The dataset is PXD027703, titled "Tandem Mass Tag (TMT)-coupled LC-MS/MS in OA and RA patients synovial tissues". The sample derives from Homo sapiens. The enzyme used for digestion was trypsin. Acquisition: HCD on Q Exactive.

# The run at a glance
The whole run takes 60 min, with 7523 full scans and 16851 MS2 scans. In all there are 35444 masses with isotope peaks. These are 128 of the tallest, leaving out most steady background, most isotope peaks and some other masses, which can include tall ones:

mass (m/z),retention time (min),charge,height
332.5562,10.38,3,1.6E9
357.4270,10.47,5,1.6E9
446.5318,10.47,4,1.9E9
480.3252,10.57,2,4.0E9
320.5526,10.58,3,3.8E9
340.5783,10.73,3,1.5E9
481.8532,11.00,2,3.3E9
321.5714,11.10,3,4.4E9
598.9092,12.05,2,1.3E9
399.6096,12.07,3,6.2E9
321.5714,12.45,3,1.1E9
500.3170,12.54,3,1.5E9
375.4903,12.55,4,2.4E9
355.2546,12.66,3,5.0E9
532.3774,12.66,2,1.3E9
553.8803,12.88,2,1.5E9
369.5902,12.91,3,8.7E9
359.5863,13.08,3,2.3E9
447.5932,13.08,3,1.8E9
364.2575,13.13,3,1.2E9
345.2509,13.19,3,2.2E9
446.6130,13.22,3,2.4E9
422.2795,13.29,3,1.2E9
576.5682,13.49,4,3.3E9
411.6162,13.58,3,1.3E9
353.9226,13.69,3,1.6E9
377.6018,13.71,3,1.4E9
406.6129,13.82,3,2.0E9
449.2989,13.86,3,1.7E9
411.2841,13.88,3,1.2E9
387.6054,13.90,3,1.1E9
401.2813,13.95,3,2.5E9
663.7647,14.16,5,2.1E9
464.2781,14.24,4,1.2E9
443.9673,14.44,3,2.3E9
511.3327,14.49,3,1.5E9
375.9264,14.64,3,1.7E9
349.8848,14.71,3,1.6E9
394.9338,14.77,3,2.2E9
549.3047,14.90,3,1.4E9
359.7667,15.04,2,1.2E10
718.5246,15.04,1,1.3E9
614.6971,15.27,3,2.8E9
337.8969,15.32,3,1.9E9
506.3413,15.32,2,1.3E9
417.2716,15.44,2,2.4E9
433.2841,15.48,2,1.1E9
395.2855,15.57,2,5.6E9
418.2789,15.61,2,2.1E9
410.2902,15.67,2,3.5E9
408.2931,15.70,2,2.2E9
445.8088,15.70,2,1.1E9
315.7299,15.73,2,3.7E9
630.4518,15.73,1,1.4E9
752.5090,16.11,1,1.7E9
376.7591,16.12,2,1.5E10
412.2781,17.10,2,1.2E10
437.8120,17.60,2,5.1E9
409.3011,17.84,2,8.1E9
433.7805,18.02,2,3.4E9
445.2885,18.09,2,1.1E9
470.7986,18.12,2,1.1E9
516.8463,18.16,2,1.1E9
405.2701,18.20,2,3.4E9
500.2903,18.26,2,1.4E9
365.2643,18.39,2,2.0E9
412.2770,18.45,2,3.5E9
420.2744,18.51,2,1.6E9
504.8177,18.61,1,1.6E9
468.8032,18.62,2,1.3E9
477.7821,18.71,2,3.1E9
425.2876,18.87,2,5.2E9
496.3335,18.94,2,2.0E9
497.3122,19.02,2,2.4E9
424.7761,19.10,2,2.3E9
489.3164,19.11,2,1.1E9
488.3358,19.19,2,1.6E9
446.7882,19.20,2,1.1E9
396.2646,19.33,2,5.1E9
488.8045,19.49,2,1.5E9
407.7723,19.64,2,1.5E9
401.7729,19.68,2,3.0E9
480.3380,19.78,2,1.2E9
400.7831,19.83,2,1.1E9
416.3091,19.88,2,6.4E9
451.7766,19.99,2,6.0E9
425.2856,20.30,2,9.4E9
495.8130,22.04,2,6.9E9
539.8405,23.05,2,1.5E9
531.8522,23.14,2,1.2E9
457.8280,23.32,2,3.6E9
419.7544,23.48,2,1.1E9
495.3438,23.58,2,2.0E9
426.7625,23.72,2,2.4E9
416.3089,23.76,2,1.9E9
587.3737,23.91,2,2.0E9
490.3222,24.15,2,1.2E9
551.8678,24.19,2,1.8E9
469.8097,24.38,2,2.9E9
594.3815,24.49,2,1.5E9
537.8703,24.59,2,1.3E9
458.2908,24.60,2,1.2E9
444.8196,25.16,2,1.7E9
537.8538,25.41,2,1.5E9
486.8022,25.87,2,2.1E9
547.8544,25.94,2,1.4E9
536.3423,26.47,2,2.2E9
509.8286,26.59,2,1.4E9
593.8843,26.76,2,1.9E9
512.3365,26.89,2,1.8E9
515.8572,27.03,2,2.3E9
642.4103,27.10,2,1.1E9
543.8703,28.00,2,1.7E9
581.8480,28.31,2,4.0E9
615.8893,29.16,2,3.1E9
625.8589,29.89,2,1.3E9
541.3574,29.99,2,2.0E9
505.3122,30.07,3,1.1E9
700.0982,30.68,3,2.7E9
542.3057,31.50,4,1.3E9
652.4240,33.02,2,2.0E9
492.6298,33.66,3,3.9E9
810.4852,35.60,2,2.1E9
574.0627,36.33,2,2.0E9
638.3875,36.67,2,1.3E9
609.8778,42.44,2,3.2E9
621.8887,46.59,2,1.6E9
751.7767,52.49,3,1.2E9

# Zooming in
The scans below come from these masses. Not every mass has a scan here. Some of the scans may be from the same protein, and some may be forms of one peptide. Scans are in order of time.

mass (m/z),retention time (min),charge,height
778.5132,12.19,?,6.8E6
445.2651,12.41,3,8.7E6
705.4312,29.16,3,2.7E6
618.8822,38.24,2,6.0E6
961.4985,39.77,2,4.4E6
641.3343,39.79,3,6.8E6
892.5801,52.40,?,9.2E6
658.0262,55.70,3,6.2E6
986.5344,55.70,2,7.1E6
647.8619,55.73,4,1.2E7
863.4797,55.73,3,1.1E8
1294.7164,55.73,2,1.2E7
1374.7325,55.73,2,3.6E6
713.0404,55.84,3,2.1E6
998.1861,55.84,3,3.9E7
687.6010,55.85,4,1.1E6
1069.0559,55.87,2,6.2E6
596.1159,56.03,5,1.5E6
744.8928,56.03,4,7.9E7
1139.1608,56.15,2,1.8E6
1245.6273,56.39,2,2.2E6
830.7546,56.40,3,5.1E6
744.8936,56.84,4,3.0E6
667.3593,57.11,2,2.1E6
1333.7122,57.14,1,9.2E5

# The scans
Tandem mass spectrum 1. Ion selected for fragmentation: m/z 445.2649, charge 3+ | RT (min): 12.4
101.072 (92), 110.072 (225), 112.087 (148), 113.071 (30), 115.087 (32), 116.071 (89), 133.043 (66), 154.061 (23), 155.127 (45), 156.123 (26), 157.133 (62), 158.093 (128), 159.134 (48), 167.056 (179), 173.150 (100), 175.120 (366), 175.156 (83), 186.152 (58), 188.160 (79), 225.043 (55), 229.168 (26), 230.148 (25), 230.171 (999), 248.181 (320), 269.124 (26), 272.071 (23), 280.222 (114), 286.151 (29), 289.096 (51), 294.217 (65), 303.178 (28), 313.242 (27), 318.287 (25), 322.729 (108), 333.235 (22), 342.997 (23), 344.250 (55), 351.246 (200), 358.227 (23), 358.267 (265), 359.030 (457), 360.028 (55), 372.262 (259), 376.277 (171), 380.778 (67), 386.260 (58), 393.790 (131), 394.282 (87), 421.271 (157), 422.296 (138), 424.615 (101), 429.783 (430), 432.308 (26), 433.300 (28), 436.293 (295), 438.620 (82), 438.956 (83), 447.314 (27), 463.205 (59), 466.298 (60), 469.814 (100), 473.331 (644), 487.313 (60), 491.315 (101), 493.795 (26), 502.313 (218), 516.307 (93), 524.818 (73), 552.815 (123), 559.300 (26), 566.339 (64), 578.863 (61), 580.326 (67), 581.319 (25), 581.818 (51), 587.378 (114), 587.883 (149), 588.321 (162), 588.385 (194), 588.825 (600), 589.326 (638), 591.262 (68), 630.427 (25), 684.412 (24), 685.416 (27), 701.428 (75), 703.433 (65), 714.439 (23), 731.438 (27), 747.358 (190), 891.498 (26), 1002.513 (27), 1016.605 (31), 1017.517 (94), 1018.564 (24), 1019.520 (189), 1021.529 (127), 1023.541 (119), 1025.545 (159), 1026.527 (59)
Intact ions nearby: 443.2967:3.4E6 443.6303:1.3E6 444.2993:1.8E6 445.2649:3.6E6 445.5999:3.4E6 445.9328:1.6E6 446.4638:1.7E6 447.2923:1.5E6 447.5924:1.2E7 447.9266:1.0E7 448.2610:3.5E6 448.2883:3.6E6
Candidates:
#1 [+229.1629]-K[+229.1629]GVQC[+57.0215]QR | 0.90
From: Putative macrophage stimulating 1-like protein (MST1L, Q2TV78) (or a close relative)
Marked peaks:
230.171	cleaved tag
175.120	y1+
436.293	b4++
372.262	b3++
747.358	y6+
112.087	imm(R-NH3)
158.093	y1-NH3+
322.729	b2++
516.307	b5++
101.072	imm(Q)
591.262	y4+
580.326	b6++
133.043	imm(C(cam))
294.217	b1++
463.205	y3+
286.151	y2-NH3+
303.178	y2+

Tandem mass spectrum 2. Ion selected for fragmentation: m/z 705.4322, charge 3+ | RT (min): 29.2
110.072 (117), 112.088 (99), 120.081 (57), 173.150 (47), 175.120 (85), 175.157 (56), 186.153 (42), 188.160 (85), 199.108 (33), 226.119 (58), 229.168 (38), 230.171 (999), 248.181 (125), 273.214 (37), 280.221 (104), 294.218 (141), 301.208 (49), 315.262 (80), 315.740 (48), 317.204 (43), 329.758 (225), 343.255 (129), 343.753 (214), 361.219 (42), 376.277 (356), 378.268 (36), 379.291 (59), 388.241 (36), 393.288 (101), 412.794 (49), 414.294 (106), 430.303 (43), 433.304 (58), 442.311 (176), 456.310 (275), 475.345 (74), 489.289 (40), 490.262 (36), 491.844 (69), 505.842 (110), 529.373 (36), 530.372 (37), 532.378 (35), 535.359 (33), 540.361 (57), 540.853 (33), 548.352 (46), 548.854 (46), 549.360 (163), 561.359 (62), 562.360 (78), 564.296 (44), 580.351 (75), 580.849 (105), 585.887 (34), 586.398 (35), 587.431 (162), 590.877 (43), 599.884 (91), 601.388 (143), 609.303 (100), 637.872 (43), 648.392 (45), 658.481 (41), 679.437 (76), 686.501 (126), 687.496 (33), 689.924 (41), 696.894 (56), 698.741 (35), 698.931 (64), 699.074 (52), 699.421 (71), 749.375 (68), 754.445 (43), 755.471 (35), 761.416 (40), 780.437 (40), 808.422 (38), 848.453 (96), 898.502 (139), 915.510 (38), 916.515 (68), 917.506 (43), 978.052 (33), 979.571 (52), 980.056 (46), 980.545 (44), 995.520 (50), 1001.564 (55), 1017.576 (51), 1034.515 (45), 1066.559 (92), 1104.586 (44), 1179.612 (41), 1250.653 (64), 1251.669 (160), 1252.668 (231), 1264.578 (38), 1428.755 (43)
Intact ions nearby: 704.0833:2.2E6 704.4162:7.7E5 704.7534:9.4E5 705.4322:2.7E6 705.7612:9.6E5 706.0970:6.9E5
Candidates: no reliable match

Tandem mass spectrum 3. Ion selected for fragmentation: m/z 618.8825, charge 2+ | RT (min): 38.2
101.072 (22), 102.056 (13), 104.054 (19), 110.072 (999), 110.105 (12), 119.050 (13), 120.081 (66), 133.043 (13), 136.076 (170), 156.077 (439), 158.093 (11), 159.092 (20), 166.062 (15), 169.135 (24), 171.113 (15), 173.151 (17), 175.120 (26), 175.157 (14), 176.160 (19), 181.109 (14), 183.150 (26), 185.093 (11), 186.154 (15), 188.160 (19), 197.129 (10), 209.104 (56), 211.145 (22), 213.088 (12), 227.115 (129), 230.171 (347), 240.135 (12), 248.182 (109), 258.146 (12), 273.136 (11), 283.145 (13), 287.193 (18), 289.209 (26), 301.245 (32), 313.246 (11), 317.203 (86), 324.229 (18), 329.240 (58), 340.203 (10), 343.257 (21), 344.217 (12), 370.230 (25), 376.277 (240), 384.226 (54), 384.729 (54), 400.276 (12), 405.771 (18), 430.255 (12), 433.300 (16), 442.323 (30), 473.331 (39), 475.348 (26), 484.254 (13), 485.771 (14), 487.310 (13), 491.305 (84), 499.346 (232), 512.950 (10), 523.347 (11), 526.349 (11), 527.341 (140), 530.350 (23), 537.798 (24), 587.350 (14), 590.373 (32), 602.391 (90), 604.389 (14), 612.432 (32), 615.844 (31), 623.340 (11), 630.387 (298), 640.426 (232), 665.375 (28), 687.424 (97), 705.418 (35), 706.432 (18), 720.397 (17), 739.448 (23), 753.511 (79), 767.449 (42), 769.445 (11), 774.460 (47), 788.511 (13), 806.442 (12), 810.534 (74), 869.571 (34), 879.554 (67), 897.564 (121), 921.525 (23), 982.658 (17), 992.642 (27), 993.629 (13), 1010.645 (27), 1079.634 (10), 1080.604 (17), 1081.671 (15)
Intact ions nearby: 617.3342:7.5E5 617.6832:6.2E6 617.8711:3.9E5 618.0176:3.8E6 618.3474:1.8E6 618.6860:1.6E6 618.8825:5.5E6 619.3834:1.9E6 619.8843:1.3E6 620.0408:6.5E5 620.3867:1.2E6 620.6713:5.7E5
Candidates:
#1 [+229.1629]-SPILLGSLAH | 0.99
From: 3-hydroxyisobutyrate dehydrogenase, mitochondrial (HIBADH, P31937)
Marked peaks:
110.072	imm(H)
156.077	y1+
230.171	cleaved tag
640.426	b4+
499.346	a3+
527.341	b3+
227.115	y2+
897.564	b7+
317.203	b1+
753.511	b5+
810.534	b6+
879.554	b7-H2O+
209.104	y2-H2O+
869.571	a7+
612.432	a4+
1010.645	b8+
992.642	b8-H2O+
289.209	a1+
183.150	PI-CO internal
211.145	PI internal
324.229	PIL internal
982.658	a8+
171.113	LG internal
484.254	y5+
240.135	LGS-H2O internal
258.146	LGS internal
340.203	y3+

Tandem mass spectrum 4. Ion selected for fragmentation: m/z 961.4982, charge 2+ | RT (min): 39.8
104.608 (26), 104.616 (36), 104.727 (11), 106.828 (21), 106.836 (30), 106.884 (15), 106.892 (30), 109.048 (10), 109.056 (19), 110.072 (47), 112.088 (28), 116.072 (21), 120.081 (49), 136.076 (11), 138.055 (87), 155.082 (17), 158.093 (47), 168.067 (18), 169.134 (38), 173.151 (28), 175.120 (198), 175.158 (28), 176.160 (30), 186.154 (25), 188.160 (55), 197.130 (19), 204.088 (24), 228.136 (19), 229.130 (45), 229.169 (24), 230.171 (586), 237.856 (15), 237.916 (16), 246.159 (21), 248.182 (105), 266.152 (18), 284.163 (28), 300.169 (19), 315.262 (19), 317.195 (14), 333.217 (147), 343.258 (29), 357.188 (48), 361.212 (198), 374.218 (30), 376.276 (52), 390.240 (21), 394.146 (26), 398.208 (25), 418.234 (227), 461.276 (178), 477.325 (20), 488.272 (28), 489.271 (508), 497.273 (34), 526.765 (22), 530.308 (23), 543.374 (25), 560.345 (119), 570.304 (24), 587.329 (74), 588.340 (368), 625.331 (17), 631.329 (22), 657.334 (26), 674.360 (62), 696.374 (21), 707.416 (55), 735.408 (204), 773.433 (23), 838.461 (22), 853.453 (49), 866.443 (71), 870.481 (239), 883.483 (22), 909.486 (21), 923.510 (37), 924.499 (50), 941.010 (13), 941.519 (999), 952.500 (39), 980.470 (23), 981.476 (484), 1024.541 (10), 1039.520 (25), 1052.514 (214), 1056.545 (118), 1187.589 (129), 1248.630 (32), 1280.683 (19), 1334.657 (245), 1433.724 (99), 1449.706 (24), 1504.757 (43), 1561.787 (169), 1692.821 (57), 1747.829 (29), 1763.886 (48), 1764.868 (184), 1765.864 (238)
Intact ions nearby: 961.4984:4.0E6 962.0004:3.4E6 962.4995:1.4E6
Candidates:
#1 [+229.1629]-MGAVFMDAPVSGGVGAAR | 0.99
From: 3-hydroxyisobutyrate dehydrogenase, mitochondrial (HIBADH, P31937)
Marked peaks:
941.519	y11+
230.171	cleaved tag
489.271	b3+
981.476	b7+
588.340	b4+
1334.657	y14+
870.481	y10+
418.234	b2+
1052.514	b8+
735.408	b5+
361.212	b1+
175.120	y1+
461.276	a3+
1561.787	y17+
333.217	a1+
1187.589	y13+
560.345	a4+
1056.545	y12+
1433.724	y15+
587.329	y7+
866.443	b6+
674.360	y8+
707.416	a5+
924.499	y11-NH3+
853.453	y10-NH3+
120.081	imm(F)
357.188	y4-NH3+
158.093	y1-NH3+
229.130	y2-NH3+
1504.757	y16+
952.500	p-H2O++
169.134	PV-CO internal
923.510	y11-H2O+
497.273	PVSGGV internal
1248.630	b10+
374.218	y4+
112.088	imm(R-NH3)
284.163	PVS internal
657.334	y8-NH3+
394.146	FMD internal
398.208	PVSGG internal
1039.520	y12-NH3+
1449.706	b13+
570.304	y7-NH3+
530.308	y6+
773.433	y9+
390.240	a2+
246.159	y2+
228.136	GAV internal
197.130	PV internal
300.169	y3-NH3+
266.152	PVS-H2O internal
317.195	y3+

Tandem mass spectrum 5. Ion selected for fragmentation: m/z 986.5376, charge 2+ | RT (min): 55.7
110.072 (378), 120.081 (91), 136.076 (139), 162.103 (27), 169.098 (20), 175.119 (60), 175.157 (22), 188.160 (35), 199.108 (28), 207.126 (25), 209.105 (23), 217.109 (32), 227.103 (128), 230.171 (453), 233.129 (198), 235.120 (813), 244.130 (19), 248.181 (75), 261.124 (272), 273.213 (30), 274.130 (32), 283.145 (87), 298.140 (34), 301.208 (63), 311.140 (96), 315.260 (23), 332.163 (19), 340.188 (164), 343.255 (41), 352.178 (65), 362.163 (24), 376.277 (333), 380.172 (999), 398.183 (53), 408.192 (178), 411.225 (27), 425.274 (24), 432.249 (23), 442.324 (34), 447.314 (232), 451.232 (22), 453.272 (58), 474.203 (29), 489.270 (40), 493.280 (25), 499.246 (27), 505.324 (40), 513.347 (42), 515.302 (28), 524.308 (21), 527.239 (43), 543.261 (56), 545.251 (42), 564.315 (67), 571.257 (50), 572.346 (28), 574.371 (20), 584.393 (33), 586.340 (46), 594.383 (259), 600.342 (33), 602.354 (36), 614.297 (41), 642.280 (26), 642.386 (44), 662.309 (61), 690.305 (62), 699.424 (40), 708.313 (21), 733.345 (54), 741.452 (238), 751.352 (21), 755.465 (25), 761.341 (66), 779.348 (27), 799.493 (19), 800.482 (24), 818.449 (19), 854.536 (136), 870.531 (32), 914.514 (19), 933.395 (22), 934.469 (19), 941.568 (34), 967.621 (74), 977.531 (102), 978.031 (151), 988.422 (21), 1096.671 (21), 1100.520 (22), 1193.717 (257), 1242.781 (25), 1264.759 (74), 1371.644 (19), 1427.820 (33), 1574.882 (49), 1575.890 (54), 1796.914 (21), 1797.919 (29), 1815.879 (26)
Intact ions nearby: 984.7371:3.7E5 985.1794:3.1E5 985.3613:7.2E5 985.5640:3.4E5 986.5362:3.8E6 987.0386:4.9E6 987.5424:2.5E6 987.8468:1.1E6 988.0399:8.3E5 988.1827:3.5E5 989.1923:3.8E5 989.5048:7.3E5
Candidates:
#1 HPYFYAPELLFFAK[+229.1629] | 0.99
From: Albumin (ALB, P02768)
Marked peaks:
380.172	b3-H2O+
235.120	b2+
230.171	cleaved tag
110.072	imm(H)
376.277	y1+
261.124	PY internal
594.383	y3+
1193.717	y8+
741.452	y4+
447.314	y2+
233.129	PY-CO internal
408.192	PYF internal
340.188	PEL internal
978.031	p-NH3++
136.076	imm(Y)
854.536	y5+
227.103	PE internal
977.531	p-H2O++
311.140	YF internal
120.081	imm(F)
283.145	YF-CO internal
967.621	y6+
1264.759	y9+
761.341	b6-H2O+
690.305	b5-H2O+
453.272	PELL internal
1575.890	y11+ 13C
398.183	b3+
571.257	PYFY internal
1574.882	y11+
527.239	b4-H2O+
545.251	b4+
298.140	APE internal
1427.820	y10+
600.342	PELLF internal
217.109	b2-H2O+
474.203	YFY internal
199.108	PE-CO internal
411.225	APEL internal
779.348	b6+
207.126	a2+
1100.520	b9-H2O+
1096.671	y7+
708.313	b5+
169.098	AP internal
332.163	YAP internal

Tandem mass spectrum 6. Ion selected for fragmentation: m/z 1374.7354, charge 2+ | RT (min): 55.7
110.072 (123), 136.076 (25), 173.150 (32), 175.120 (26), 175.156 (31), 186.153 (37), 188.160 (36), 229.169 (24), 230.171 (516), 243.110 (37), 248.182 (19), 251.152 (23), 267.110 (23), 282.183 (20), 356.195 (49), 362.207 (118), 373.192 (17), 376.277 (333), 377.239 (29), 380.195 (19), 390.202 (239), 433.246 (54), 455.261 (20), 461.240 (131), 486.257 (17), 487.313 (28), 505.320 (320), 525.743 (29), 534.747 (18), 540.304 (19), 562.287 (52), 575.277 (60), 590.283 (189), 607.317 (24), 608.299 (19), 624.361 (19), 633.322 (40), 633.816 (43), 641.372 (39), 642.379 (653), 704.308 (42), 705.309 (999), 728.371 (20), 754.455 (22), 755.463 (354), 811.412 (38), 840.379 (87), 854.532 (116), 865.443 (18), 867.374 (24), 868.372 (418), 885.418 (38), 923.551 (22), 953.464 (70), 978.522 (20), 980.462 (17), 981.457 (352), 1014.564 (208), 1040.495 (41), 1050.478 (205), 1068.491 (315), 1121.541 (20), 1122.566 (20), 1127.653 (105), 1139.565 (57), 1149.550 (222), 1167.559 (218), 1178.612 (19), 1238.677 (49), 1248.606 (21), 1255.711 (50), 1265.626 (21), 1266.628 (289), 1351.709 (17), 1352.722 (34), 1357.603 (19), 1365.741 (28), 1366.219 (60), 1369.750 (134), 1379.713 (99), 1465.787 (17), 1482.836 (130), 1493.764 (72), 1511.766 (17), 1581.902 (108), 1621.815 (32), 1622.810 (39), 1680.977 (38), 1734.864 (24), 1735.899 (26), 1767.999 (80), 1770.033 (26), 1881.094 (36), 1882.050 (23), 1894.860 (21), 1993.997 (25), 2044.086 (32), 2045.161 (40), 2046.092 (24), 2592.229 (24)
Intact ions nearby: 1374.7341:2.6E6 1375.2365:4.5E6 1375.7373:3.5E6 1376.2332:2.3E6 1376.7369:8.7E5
Candidates:
#1 [+229.1629]-C[+57.0215]AEDYLSVVLNQLC[+57.0215]VLHEK[+229.1629] | 0.99
From: Albumin (ALB, P02768)
Marked peaks:
705.309	b4+
642.379	y3+
230.171	cleaved tag
868.372	b5+
755.463	y4+
981.457	b6+
376.277	y1+
505.320	y2+
1068.491	b7+
1266.628	b9+
390.202	b1+
1149.550	b8-H2O+
1167.559	b8+
1014.564	y6+
1050.478	b7-H2O+
590.283	b3+
1369.750	y9+
461.240	b2+
1482.836	y10+
110.072	imm(H)
362.207	a1+
854.532	y5+
1581.902	y11+
1127.653	y7+
1379.713	b10+
840.379	a5+
1767.999	y13+
1493.764	b11+
953.464	a6+
1366.219	p-NH3++
1139.565	a8+
433.246	a2+
562.287	a3+
1255.711	y8+
356.195	LNQ internal
1238.677	y8-NH3+
1040.495	a7+
1622.810	b12+ 13C
1680.977	y12+
243.110	NQ internal
1881.094	y14+
1352.722	y9-NH3+
1621.815	b12+
487.313	y2-H2O+
136.076	imm(Y)
1993.997	b15+
267.110	HE internal
251.152	LH internal
1248.606	b9-H2O+
1122.566	b17++
455.261	VLNQ internal
380.195	LHE internal
1351.709	a10+
373.192	LC[+57.0215]V internal

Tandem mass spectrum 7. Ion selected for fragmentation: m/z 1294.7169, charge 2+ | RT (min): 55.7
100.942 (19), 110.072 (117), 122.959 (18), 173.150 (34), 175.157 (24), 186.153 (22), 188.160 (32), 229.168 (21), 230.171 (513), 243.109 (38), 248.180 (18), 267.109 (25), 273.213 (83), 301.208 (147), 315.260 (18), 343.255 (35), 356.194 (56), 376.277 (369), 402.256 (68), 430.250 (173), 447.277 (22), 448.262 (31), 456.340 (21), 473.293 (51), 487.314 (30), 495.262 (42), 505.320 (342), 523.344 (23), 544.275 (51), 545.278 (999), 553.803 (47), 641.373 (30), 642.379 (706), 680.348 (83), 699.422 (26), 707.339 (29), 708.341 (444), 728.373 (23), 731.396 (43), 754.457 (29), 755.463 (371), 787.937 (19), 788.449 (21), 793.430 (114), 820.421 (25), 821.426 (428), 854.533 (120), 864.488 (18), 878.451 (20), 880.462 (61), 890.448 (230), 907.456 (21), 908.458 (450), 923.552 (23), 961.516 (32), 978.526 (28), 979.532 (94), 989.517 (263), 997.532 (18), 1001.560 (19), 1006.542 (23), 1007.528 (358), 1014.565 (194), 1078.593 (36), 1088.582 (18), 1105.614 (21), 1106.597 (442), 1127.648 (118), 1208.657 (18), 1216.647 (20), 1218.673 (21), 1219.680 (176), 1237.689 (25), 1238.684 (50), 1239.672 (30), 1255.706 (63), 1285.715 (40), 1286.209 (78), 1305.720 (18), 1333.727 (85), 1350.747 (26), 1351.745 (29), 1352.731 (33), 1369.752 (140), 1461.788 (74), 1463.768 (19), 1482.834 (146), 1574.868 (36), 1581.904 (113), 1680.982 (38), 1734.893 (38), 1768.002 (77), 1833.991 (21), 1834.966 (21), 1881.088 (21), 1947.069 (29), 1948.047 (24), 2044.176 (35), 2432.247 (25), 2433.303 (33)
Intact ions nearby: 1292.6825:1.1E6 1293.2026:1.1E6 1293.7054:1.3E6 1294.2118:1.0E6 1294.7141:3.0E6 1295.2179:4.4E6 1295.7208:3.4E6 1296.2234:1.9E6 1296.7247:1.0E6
Relative to scan 6, this peptide measures about 160.04 Da lighter. The two peak together, so the shorter may have broken off the longer in the ion source. Recurring here: that scan's y7+, y8+, y9+, y10+, y11+, y12+, y13+ and y14+. Moved by the same mass: that scan's b2+ to 301.208 (b1+ here), b3+ to 430.250 (b2+ here), b4+ to 545.278 (b3+ here), b5+ to 708.341 (b4+ here), b6+ to 821.426 (b5+ here).
Candidates:
#1 [+229.1629]-AEDYLSVVLNQLC[+57.0215]VLHEK[+229.1629] | 0.99
From: Albumin (ALB, P02768)
Marked peaks:
545.278	b3+
642.379	y3+
230.171	cleaved tag
908.458	b6+
708.341	b4+
1106.597	b8+
821.426	b5+
755.463	y4+
376.277	y1+
1007.528	b7+
505.320	y2+
989.517	b7-H2O+
890.448	b6-H2O+
1014.565	y6+
1219.680	b9+
430.250	b2+
301.208	b1+
1482.834	y10+
1369.752	y9+
854.533	y5+
1127.648	y7+
110.072	imm(H)
793.430	a5+
1581.904	y11+
979.532	a7+
1333.727	b10+
680.348	a4+
273.213	a1+
1286.209	p-NH3++
1768.002	y13+
1461.788	b11+
402.256	a2+
1255.706	y8+
880.462	a6+
356.194	LNQ internal
1238.684	y8-NH3+
1285.715	p-H2O++
1680.982	y12+
243.109	NQ internal
1734.893	b13+
1574.868	b12+
1352.731	y9-NH3+
487.314	y2-H2O+
1351.745	y9-H2O+
1237.689	y8-H2O+
267.109	HE internal
1881.088	y14+
1088.582	b8-H2O+
997.532	y6-NH3+

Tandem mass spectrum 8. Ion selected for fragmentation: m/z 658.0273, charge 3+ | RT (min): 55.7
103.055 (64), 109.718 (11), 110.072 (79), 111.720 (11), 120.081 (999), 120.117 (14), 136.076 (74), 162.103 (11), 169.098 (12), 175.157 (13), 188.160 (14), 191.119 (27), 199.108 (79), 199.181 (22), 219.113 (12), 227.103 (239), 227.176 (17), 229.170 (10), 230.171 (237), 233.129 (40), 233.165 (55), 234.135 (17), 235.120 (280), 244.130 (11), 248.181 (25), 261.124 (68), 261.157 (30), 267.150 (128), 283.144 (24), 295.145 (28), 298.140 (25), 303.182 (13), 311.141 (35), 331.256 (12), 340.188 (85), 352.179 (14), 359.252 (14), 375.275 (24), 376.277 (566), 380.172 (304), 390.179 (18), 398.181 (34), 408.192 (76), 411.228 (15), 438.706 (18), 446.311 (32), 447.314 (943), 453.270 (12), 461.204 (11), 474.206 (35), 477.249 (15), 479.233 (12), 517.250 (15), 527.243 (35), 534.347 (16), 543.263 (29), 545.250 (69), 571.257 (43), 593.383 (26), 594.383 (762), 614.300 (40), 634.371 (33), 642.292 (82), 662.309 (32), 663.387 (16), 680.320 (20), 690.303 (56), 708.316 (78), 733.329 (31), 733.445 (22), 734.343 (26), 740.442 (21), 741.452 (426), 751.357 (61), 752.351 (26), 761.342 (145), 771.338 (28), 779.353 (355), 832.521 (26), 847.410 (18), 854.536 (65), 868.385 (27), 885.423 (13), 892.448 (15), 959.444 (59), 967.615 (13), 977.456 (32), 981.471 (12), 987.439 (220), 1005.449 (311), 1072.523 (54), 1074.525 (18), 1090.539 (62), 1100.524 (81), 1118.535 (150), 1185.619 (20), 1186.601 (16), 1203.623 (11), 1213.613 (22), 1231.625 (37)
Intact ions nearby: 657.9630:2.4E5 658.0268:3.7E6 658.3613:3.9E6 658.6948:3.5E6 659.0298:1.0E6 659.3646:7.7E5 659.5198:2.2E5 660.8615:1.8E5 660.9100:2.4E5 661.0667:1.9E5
The same neutral mass as scan 5, in a different charge state and at about the same time. The peaks in common include that scan's b5+, b6+, y1+, y2+, y3+, y4+, y5+ and y6+.
Candidates:
#1 HPYFYAPELLFFAK[+229.1629] | 0.99
From: Albumin (ALB, P02768)
Marked peaks:
120.081	imm(F)
447.314	y2+
594.383	y3+
376.277	y1+
741.452	y4+
779.353	b6+
1005.449	b8+
380.172	b3-H2O+
235.120	b2+
227.103	PE internal
230.171	cleaved tag
987.439	b8-H2O+
1118.535	b9+
761.342	b6-H2O+
267.150	FF-CO internal
340.188	PEL internal
642.292	PYFYA internal
1100.524	b9-H2O+
110.072	imm(H)
199.108	PE-CO internal
708.316	b5+
408.192	PYF internal
136.076	imm(Y)
545.250	b4+
261.124	PY internal
854.536	y5+
1090.539	a9+
751.357	a6+
690.303	b5-H2O+
571.257	PYFY internal
233.129	PY-CO internal
1231.625	b10+
474.206	YFY internal
527.243	b4-H2O+
311.141	YF internal
398.181	b3+
977.456	a8+
295.145	FF internal
191.119	FA-CO internal
298.140	APE internal
283.144	YF-CO internal
1213.613	b10-H2O+
199.181	LL-CO internal
680.320	a5+
438.706	b7++
390.179	b6++
227.176	LL internal
411.228	APEL internal
359.252	y1-NH3+
967.615	y6+
219.113	FA internal
453.270	PELL internal
479.233	FYAP internal
169.098	AP internal
461.204	YAPE internal
1203.623	a10+

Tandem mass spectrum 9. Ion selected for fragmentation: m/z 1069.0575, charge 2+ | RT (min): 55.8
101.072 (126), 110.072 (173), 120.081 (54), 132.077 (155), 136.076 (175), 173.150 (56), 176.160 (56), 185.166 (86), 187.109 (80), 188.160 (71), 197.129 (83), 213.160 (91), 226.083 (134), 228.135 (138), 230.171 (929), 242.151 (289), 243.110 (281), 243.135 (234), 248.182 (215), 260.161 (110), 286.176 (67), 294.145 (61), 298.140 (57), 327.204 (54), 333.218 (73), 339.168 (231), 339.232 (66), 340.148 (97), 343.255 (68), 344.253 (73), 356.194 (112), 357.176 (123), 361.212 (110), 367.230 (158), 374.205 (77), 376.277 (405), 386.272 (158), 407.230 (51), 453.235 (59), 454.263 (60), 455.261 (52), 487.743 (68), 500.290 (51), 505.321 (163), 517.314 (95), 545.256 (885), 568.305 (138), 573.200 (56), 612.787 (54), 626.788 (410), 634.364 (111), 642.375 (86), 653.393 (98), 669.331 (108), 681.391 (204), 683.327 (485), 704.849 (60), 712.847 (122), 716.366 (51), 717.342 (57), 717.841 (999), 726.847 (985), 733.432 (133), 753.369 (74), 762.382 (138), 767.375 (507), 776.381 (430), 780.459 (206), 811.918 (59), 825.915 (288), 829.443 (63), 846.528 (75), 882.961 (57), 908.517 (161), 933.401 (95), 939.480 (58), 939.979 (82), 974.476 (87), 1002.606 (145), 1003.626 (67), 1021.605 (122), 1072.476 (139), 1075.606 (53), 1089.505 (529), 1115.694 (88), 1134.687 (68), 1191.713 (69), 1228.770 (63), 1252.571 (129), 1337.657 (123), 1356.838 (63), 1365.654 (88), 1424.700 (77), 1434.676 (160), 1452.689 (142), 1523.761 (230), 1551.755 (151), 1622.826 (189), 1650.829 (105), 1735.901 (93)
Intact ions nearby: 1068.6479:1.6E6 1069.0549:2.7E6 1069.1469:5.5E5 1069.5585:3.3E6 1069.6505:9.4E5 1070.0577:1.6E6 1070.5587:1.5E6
Candidates:
#1 [+229.1629]-RMPC[+57.0215]AEDYLSVVLNQL | 0.99
From: Albumin (ALB, P02768)
Marked peaks:
717.841	b10-H2O++
726.847	b10++
230.171	cleaved tag
1089.505	b7+
767.375	b11-H2O++
683.327	b9++
776.381	b11++
626.788	b8++
242.151	y2-H2O+
825.915	b12++
243.110	NQ internal
243.135	y2-NH3+
1523.761	a11+
1622.826	a12+
136.076	imm(Y)
1434.676	b10-H2O+
386.272	b1+
1551.755	b11+
1452.689	b10+
1072.476	b7-NH3+
228.135	LN internal
1252.571	b8+
101.072	imm(Q)
1337.657	a9+
357.176	y3-NH3+
356.194	y3-H2O+
260.161	y2+
1650.829	b12+
517.314	b2+
213.160	VL internal
1365.654	b9+
974.476	b6+
185.166	VL-CO internal
939.979	b14++ 13C
187.109	SV internal
1424.700	a10+
374.205	y3+
286.176	SVV internal
939.480	b14++
573.200	PC[+57.0215]AED internal
327.204	VLN internal
455.261	VLNQ internal
500.290	b2-NH3+

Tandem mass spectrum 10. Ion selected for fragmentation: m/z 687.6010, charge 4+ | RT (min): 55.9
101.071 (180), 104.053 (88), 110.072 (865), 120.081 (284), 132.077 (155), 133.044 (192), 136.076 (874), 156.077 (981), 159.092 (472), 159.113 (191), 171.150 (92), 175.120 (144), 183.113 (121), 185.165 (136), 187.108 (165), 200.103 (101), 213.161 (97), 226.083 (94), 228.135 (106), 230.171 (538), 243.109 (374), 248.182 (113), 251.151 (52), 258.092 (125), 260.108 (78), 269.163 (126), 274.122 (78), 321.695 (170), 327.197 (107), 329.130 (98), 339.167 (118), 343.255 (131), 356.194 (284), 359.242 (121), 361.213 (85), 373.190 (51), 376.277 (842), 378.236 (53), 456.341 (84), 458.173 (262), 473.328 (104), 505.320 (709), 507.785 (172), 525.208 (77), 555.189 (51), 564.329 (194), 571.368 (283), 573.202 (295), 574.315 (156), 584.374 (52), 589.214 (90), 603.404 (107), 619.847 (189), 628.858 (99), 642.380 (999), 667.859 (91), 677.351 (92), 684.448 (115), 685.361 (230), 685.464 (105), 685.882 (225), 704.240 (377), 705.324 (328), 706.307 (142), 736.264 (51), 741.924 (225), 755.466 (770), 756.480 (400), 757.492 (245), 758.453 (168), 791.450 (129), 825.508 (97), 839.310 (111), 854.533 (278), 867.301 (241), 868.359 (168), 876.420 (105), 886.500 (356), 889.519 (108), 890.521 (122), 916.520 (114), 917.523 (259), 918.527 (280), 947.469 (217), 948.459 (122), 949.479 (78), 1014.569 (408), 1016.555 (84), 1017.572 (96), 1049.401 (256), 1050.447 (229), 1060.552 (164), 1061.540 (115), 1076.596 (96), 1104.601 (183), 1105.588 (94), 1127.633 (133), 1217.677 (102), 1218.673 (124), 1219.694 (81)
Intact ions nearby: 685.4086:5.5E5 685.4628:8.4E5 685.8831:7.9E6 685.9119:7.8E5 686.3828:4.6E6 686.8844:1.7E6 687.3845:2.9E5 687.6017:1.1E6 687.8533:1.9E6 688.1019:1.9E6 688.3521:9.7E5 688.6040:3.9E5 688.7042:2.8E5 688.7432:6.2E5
Against scan 6, the neutral mass is about 1.08 Da lighter. Recurring here: scan 6's y1+, y2+, y3+, y4+, y5+ and y6+. Shifted by that mass: that scan's b3+ to 589.214 (b5+ here), b4+ to 704.240 (b6+ here), b5+ to 867.301 (b7+ here).
Candidates:
#1 MPC[+57.0215]AEDYLSVVLNQLC[+57.0215]VLHEK[+229.1629] | 0.99
From: Albumin (ALB, P02768)
Marked peaks:
642.380	y3+
136.076	imm(Y)
110.072	imm(H)
376.277	y1+
755.466	y4+
505.320	y2+
230.171	cleaved tag
1014.569	y6+
704.240	b6+
573.202	PC[+57.0215]AED internal
356.194	LNQ internal
854.533	y5+
458.173	PC[+57.0215]AE internal
1049.401	b9-H2O+
867.301	b7+
741.924	y10++
564.329	y7++
133.044	imm(C(cam))
619.847	y8-NH3++
101.071	imm(Q)
507.785	y6++
321.695	y3++
791.450	y11++
839.310	a7+
329.130	PC[+57.0215]A internal
589.214	b5+
104.053	imm(M)
378.236	y4++
736.264	PC[+57.0215]AEDY internal
373.190	LC[+57.0215]V internal

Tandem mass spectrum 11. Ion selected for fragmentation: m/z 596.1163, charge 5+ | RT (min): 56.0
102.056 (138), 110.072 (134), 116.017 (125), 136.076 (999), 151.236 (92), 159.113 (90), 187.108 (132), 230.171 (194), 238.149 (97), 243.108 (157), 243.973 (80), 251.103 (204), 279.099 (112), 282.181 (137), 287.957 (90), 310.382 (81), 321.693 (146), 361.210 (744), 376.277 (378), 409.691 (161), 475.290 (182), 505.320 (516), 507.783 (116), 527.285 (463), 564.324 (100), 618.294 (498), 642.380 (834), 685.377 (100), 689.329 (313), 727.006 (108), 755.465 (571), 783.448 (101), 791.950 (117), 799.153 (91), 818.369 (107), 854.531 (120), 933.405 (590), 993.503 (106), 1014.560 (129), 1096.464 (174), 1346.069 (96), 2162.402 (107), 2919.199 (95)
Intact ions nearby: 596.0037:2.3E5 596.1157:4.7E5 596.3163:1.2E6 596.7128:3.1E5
Compared with scan 10, the neutral mass is about 229.17 Da heavier. The peaks in common include that scan's y2+, y3+, y3++, y4+, y5+, y6+, y6++ and y7++. Moved by the same mass: scan 10's b5+ to 818.369, b6+ to 933.405, b7+ to 1096.464.
Candidates:
#1 [+229.1629]-MPC[+57.0215]AEDYLSVVLNQLC[+57.0215]VLHEK[+229.1629] | 0.99
From: Albumin (ALB, P02768)
Marked peaks:
136.076	imm(Y)
642.380	y3+
361.210	b1+
933.405	b6+
755.465	y4+
505.320	y2+
618.294	b3+
376.277	y1+
689.329	b4+
251.103	DY-CO internal
230.171	cleaved tag
1096.464	b7+
243.108	NQ internal
321.693	y3++
102.056	imm(E)
110.072	imm(H)
187.108	SV internal
1014.560	y6+
854.531	y5+
507.783	y6++
279.099	DY internal
818.369	b5+
564.324	y7++
685.377	y9++
159.113	SV-CO internal

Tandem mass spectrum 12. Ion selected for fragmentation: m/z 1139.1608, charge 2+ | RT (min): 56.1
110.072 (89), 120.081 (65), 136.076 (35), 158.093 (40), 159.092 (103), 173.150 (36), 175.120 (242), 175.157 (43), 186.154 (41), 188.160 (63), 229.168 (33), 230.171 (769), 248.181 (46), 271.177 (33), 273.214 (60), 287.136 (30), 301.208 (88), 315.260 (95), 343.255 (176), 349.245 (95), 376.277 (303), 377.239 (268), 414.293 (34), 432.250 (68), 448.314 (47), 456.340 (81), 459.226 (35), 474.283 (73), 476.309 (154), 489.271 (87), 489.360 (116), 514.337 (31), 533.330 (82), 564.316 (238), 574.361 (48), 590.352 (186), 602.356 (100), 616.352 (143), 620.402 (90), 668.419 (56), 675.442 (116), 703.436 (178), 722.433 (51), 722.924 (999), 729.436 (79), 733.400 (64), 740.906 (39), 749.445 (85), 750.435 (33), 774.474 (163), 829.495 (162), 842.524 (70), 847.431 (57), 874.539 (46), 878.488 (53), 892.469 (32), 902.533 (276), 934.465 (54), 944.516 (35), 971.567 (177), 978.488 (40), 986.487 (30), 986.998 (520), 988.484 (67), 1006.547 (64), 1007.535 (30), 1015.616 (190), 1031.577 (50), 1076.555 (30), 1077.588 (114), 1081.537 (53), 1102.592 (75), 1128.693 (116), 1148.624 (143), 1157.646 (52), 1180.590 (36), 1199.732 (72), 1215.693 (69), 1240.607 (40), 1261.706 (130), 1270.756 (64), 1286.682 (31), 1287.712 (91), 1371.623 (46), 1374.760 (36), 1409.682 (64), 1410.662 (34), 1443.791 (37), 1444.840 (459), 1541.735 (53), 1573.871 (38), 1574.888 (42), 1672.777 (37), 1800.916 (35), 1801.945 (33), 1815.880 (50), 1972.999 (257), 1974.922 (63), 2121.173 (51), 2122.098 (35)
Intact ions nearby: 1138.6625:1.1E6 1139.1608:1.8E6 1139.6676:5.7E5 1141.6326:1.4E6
Candidates:
#1 [+229.1629]-FVGGIAQIIAAQEEMLK[+229.1629] isolated at M+1 | 0.99
From: Talin-2 (TLN2, Q9Y4G6)
Marked peaks:
230.171	cleaved tag
376.277	y1+
902.533	b7+
377.239	b1+
1015.616	b8+
590.352	b4+
703.436	b5+
774.474	b6+
476.309	b2+
1148.624	y8+
1261.706	y9+
675.442	a5+
1128.693	b9+
489.360	y2+
1077.588	y7+
349.245	a1+
620.402	y3+
749.445	y4+
533.330	b3+
1199.732	b10+
120.081	imm(F)
1006.547	y6+
878.488	y5+
448.314	a2+
874.539	a7+

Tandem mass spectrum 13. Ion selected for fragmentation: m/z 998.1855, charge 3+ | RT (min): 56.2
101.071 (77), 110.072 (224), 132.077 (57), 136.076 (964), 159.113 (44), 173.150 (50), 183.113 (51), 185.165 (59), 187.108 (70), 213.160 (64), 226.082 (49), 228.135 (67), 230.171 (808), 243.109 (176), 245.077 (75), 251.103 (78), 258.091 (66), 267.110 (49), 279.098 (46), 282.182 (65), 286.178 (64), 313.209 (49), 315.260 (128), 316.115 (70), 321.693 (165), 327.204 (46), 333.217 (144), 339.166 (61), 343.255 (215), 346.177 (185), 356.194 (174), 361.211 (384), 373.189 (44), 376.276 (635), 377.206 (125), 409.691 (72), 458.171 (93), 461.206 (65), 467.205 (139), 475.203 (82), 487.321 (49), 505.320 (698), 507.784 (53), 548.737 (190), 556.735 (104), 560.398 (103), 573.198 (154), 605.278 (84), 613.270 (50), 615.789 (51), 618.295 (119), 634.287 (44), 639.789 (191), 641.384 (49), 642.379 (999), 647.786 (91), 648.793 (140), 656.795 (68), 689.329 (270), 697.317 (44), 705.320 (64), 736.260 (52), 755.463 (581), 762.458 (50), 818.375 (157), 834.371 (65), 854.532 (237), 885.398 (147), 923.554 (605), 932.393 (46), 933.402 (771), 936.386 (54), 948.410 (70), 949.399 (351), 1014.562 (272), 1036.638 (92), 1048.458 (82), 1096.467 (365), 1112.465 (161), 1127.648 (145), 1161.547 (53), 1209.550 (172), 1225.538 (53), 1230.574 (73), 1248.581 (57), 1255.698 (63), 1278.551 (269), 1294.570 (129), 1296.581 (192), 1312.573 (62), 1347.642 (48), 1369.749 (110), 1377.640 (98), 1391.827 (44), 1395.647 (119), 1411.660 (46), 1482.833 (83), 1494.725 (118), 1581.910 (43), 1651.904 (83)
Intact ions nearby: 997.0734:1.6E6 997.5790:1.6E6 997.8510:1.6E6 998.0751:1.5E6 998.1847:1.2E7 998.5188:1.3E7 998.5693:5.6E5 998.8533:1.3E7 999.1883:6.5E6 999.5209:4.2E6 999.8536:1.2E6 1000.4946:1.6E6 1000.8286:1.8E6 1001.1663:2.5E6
Relative to scan 11, the neutral mass is about 15.99 Da heavier. Shared peaks include scan 11's y1+, y2+, y3+, y3++, y4+, y5+, y6+ and y6++. Moved by the same mass: scan 11's b1+ to 377.206, b3+ to 634.287, b5+ to 834.371, b6+ to 949.399, b7+ to 1112.465.
Candidates:
#1 [+229.1629]-M[+15.9949]PC[+57.0215]AEDYLSVVLNQLC[+57.0215]VLHEK[+229.1629] | 0.99
From: Albumin (ALB, P02768)
Marked peaks:
642.379	y3+
136.076	imm(Y)
230.171	cleaved tag
505.320	y2+
376.276	y1+
755.463	y4+
949.399	b6+
1014.562	y6+
854.532	y5+
110.072	imm(H)
243.109	NQ internal
356.194	LNQ internal
321.693	y3++
1112.465	b7+
573.198	PC[+57.0215]AED internal
885.398	b6-CH4SO+
1127.648	y7+
1294.570	b9-H2O+
377.206	b1+
1369.749	y9+
458.171	PC[+57.0215]AE internal
1482.833	y10+
1048.458	b7-CH4SO+
251.103	DY-CO internal
101.071	imm(Q)
245.077	ED internal
316.115	AED internal
187.108	SV internal
228.135	LN internal
258.091	PC[+57.0215] internal
834.371	b5+
286.178	SVV internal
213.160	VL internal
1255.698	y8+
1312.573	b9+
185.165	VL-CO internal
1248.581	b9-CH4SO+
507.784	y6++
1225.538	b8+
1161.547	b8-CH4SO+
736.260	PC[+57.0215]AEDY internal
267.110	HE internal
1347.642	b10-CH4SO+
279.098	DY internal
327.204	VLN internal
159.113	SV-CO internal
373.189	LC[+57.0215]V internal
634.287	b3+
1581.910	y11+

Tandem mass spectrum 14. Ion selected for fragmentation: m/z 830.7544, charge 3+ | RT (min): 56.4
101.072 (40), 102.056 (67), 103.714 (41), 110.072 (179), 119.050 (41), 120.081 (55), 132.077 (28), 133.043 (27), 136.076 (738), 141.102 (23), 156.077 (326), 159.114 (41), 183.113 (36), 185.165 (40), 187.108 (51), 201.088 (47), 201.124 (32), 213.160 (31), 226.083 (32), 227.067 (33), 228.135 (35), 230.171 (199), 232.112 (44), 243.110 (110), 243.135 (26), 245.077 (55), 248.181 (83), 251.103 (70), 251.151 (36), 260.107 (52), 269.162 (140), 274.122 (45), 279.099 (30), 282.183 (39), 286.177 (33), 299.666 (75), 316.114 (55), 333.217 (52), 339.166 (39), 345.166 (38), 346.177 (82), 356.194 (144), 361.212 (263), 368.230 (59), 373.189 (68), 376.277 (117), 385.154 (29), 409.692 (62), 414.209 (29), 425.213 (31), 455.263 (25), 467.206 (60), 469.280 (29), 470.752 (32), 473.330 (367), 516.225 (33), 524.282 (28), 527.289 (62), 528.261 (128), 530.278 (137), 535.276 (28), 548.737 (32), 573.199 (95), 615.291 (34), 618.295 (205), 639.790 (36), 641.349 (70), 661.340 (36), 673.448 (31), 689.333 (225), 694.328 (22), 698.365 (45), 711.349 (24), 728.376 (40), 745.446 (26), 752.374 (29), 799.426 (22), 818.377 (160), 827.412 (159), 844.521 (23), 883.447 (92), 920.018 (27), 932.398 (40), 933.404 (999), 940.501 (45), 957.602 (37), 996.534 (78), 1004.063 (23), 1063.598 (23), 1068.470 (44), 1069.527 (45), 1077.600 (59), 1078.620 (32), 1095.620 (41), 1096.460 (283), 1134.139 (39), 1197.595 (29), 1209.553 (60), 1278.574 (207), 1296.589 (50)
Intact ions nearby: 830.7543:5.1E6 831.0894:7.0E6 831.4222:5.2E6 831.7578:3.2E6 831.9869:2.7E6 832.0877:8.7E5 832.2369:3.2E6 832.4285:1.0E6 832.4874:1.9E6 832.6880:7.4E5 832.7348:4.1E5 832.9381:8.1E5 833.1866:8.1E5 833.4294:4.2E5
Against scan 11, this peptide measures about 486.30 Da lighter. Shared peaks include scan 11's b1+, b3+, b4+, b5+, b6+ and b7+. Shifted by that mass: that scan's y3+ to 156.077 (y1+ here), y4+ to 269.162 (y2+ here), y5+ to 368.230 (y3+ here), y6+ to 528.261 (y4+ here).
Candidates:
#1 [+229.1629]-MPC[+57.0215]AEDYLSVVLNQLC[+57.0215]VLH | 0.99
From: Albumin (ALB, P02768)
Marked peaks:
933.404	b6+
136.076	imm(Y)
156.077	y1+
1096.460	b7+
361.212	b1+
689.333	b4+
1278.574	b9-H2O+
618.295	b3+
230.171	cleaved tag
110.072	imm(H)
818.377	b5+
356.194	LNQ internal
269.162	y2+
528.261	y4+
243.110	NQ internal
573.199	PC[+57.0215]AED internal
883.447	y7+
996.534	y8+
641.349	y5+
251.103	DY-CO internal
373.189	LC[+57.0215]V internal
102.056	imm(E)
1209.553	b8+
368.230	y3+
316.114	AED internal
245.077	ED internal
333.217	a1+
260.107	C[+57.0215]V internal
187.108	SV internal
1296.589	b9+
201.088	AE internal
274.122	LC[+57.0215] internal
232.112	C[+57.0215]V-CO internal
1068.470	a7+
159.114	SV-CO internal
101.072	imm(Q)
185.165	VL-CO internal
251.151	y2-H2O+
661.340	a4+
183.113	LS-H2O internal
228.135	LN internal
516.225	NQLC[+57.0215] internal
286.177	SVV internal
227.067	ED-H2O internal
201.124	LS internal
213.160	VL internal
279.099	DY internal
469.280	LNQL internal
752.374	y6-NH3+
133.043	imm(C(cam))
455.263	VLNQ internal

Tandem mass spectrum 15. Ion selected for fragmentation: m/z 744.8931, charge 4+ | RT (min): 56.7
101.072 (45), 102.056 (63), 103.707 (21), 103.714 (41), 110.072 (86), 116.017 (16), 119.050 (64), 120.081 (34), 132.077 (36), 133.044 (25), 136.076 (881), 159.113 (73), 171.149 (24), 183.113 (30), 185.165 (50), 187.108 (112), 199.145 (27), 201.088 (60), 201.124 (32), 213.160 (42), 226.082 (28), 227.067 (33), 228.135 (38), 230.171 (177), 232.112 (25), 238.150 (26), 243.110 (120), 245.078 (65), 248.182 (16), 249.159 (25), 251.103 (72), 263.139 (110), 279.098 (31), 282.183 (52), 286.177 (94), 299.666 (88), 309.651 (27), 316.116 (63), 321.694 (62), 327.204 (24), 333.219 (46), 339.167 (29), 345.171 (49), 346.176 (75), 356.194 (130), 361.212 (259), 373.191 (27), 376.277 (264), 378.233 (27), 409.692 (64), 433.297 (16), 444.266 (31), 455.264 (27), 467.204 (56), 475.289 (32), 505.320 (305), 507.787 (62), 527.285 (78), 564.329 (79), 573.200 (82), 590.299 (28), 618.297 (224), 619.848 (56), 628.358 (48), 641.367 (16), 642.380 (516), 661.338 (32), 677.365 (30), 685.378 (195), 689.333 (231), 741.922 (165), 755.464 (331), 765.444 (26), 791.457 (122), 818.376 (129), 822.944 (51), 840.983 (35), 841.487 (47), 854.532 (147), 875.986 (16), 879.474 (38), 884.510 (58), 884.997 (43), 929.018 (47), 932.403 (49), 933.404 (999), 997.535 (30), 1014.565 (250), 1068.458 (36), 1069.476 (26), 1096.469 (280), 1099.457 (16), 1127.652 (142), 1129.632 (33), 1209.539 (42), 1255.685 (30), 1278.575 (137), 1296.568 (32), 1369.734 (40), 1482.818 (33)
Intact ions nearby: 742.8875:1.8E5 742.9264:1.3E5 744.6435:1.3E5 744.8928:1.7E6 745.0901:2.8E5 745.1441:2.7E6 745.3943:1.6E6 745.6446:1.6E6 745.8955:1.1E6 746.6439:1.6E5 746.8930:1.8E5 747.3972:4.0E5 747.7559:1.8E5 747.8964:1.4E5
The same neutral mass as scan 11, in a different charge state. The peaks in common include that scan's y3+, y3++, y4+, y5+, y6+, y6++, y7++ and y9++.
Candidates:
#1 [+229.1629]-MPC[+57.0215]AEDYLSVVLNQLC[+57.0215]VLHEK[+229.1629] | 0.99
From: Albumin (ALB, P02768)
Marked peaks:
933.404	b6+
136.076	imm(Y)
642.380	y3+
755.464	y4+
505.320	y2+
1096.469	b7+
376.277	y1+
361.212	b1+
1014.565	y6+
689.333	b4+
618.297	b3+
685.378	y9++
230.171	cleaved tag
741.922	y10++
854.532	y5+
1127.652	y7+
1278.575	b9-H2O+
356.194	LNQ internal
818.376	b5+
791.457	y11++
243.110	NQ internal
187.108	SV internal
286.177	SVV internal
110.072	imm(H)
573.200	PC[+57.0215]AED internal
564.329	y7++
159.113	SV-CO internal
251.103	DY-CO internal
245.078	ED internal
102.056	imm(E)
316.116	AED internal
321.694	y3++
507.787	y6++
201.088	AE internal
884.510	y13++
619.848	y8-NH3++
185.165	VL-CO internal
628.358	y8++
841.487	y12++ 13C
333.219	a1+
101.072	imm(Q)
213.160	VL internal
228.135	LN internal
840.983	y12++
227.067	ED-H2O internal
661.338	a4+
201.124	LS internal
279.098	DY internal
183.113	LS-H2O internal
997.535	y6-NH3+
590.299	a3+
455.264	VLNQ internal
378.233	y4++
373.191	LC[+57.0215]V internal
199.145	VV internal
133.044	imm(C(cam))
171.149	VV-CO internal
327.204	VLN internal
875.986	y13-NH3++

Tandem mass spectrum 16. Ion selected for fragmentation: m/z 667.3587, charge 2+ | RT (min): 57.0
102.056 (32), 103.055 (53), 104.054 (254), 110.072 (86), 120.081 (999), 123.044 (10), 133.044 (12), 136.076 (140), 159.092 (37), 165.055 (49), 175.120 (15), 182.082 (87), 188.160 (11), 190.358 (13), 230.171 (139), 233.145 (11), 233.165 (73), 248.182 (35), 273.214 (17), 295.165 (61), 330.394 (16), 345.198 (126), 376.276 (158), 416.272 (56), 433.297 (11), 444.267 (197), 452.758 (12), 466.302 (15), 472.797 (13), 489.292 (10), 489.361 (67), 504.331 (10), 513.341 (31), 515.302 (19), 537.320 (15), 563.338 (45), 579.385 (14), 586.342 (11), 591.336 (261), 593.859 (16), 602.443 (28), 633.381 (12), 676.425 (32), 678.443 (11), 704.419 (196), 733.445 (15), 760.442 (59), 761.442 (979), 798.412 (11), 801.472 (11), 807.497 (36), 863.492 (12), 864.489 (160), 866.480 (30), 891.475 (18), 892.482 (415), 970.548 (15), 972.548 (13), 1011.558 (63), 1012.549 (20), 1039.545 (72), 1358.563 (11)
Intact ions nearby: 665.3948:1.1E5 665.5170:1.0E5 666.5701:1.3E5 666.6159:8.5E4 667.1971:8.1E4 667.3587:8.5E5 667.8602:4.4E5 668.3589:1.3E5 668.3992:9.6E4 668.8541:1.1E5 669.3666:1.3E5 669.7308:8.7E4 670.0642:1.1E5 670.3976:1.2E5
Candidates:
#1 [+229.1629]-DVFLGMFLY | 0.99
From: Albumin (ALB, P02768)
Marked peaks:
120.081	imm(F)
761.442	b5+
892.482	b6+
591.336	b3+
104.054	imm(M)
444.267	b2+
704.419	b4+
864.489	a6+
136.076	imm(Y)
230.171	cleaved tag
345.198	b1+
182.082	y1+
1039.545	b7+
1011.558	a7+
295.165	y2+
416.272	a2+
563.338	a3+
676.425	a4+
733.445	a5+

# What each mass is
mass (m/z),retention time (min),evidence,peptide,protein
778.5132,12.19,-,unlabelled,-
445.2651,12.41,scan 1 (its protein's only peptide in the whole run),[+229.1629]-K[+229.1629]GVQC[+57.0215]QR,MST1L (or a close relative) (rests on one peptide)
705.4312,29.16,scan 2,unlabelled,-
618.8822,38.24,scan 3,[+229.1629]-SPILLGSLAH,HIBADH
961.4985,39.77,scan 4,[+229.1629]-MGAVFMDAPVSGGVGAAR,HIBADH
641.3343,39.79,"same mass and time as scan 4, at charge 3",[+229.1629]-MGAVFMDAPVSGGVGAAR,HIBADH
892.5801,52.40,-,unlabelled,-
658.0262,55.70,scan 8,HPYFYAPELLFFAK[+229.1629],ALB
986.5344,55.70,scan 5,HPYFYAPELLFFAK[+229.1629],ALB
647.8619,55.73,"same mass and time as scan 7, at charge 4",[+229.1629]-AEDYLSVVLNQLC[+57.0215]VLHEK[+229.1629],ALB
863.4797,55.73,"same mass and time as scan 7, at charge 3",[+229.1629]-AEDYLSVVLNQLC[+57.0215]VLHEK[+229.1629],ALB
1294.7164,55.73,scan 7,[+229.1629]-AEDYLSVVLNQLC[+57.0215]VLHEK[+229.1629],ALB
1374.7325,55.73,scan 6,[+229.1629]-C[+57.0215]AEDYLSVVLNQLC[+57.0215]VLHEK[+229.1629],ALB
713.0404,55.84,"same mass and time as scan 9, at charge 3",[+229.1629]-RMPC[+57.0215]AEDYLSVVLNQL,ALB
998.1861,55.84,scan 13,[+229.1629]-M[+15.9949]PC[+57.0215]AEDYLSVVLNQLC[+57.0215]VLHEK[+229.1629],ALB
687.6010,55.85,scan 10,MPC[+57.0215]AEDYLSVVLNQLC[+57.0215]VLHEK[+229.1629],ALB
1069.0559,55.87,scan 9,[+229.1629]-RMPC[+57.0215]AEDYLSVVLNQL,ALB
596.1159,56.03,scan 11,[+229.1629]-MPC[+57.0215]AEDYLSVVLNQLC[+57.0215]VLHEK[+229.1629],ALB
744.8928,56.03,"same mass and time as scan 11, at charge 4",[+229.1629]-MPC[+57.0215]AEDYLSVVLNQLC[+57.0215]VLHEK[+229.1629],ALB
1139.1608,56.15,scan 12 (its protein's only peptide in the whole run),[+229.1629]-FVGGIAQIIAAQEEMLK[+229.1629] isolated at M+1,TLN2 (rests on one peptide)
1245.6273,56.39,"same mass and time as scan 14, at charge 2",[+229.1629]-MPC[+57.0215]AEDYLSVVLNQLC[+57.0215]VLH,ALB
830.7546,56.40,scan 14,[+229.1629]-MPC[+57.0215]AEDYLSVVLNQLC[+57.0215]VLH,ALB
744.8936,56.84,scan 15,[+229.1629]-MPC[+57.0215]AEDYLSVVLNQLC[+57.0215]VLHEK[+229.1629],ALB
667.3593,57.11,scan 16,[+229.1629]-DVFLGMFLY,ALB
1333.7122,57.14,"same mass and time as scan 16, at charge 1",[+229.1629]-DVFLGMFLY,ALB

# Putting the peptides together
- Scans 3 and 4: 2 peptides of 3-hydroxyisobutyrate dehydrogenase, mitochondrial (HIBADH, P31937). These scans cover residues 150-167 and 298-307 of its 336 residues.
- Scans 5, 6, 7, 8, 9, 10, 11, 13, 14, 15 and 16: 7 peptides of Albumin (ALB, P02768). These scans cover residues 170-183, 348-356 and 469-490 of its 609 residues.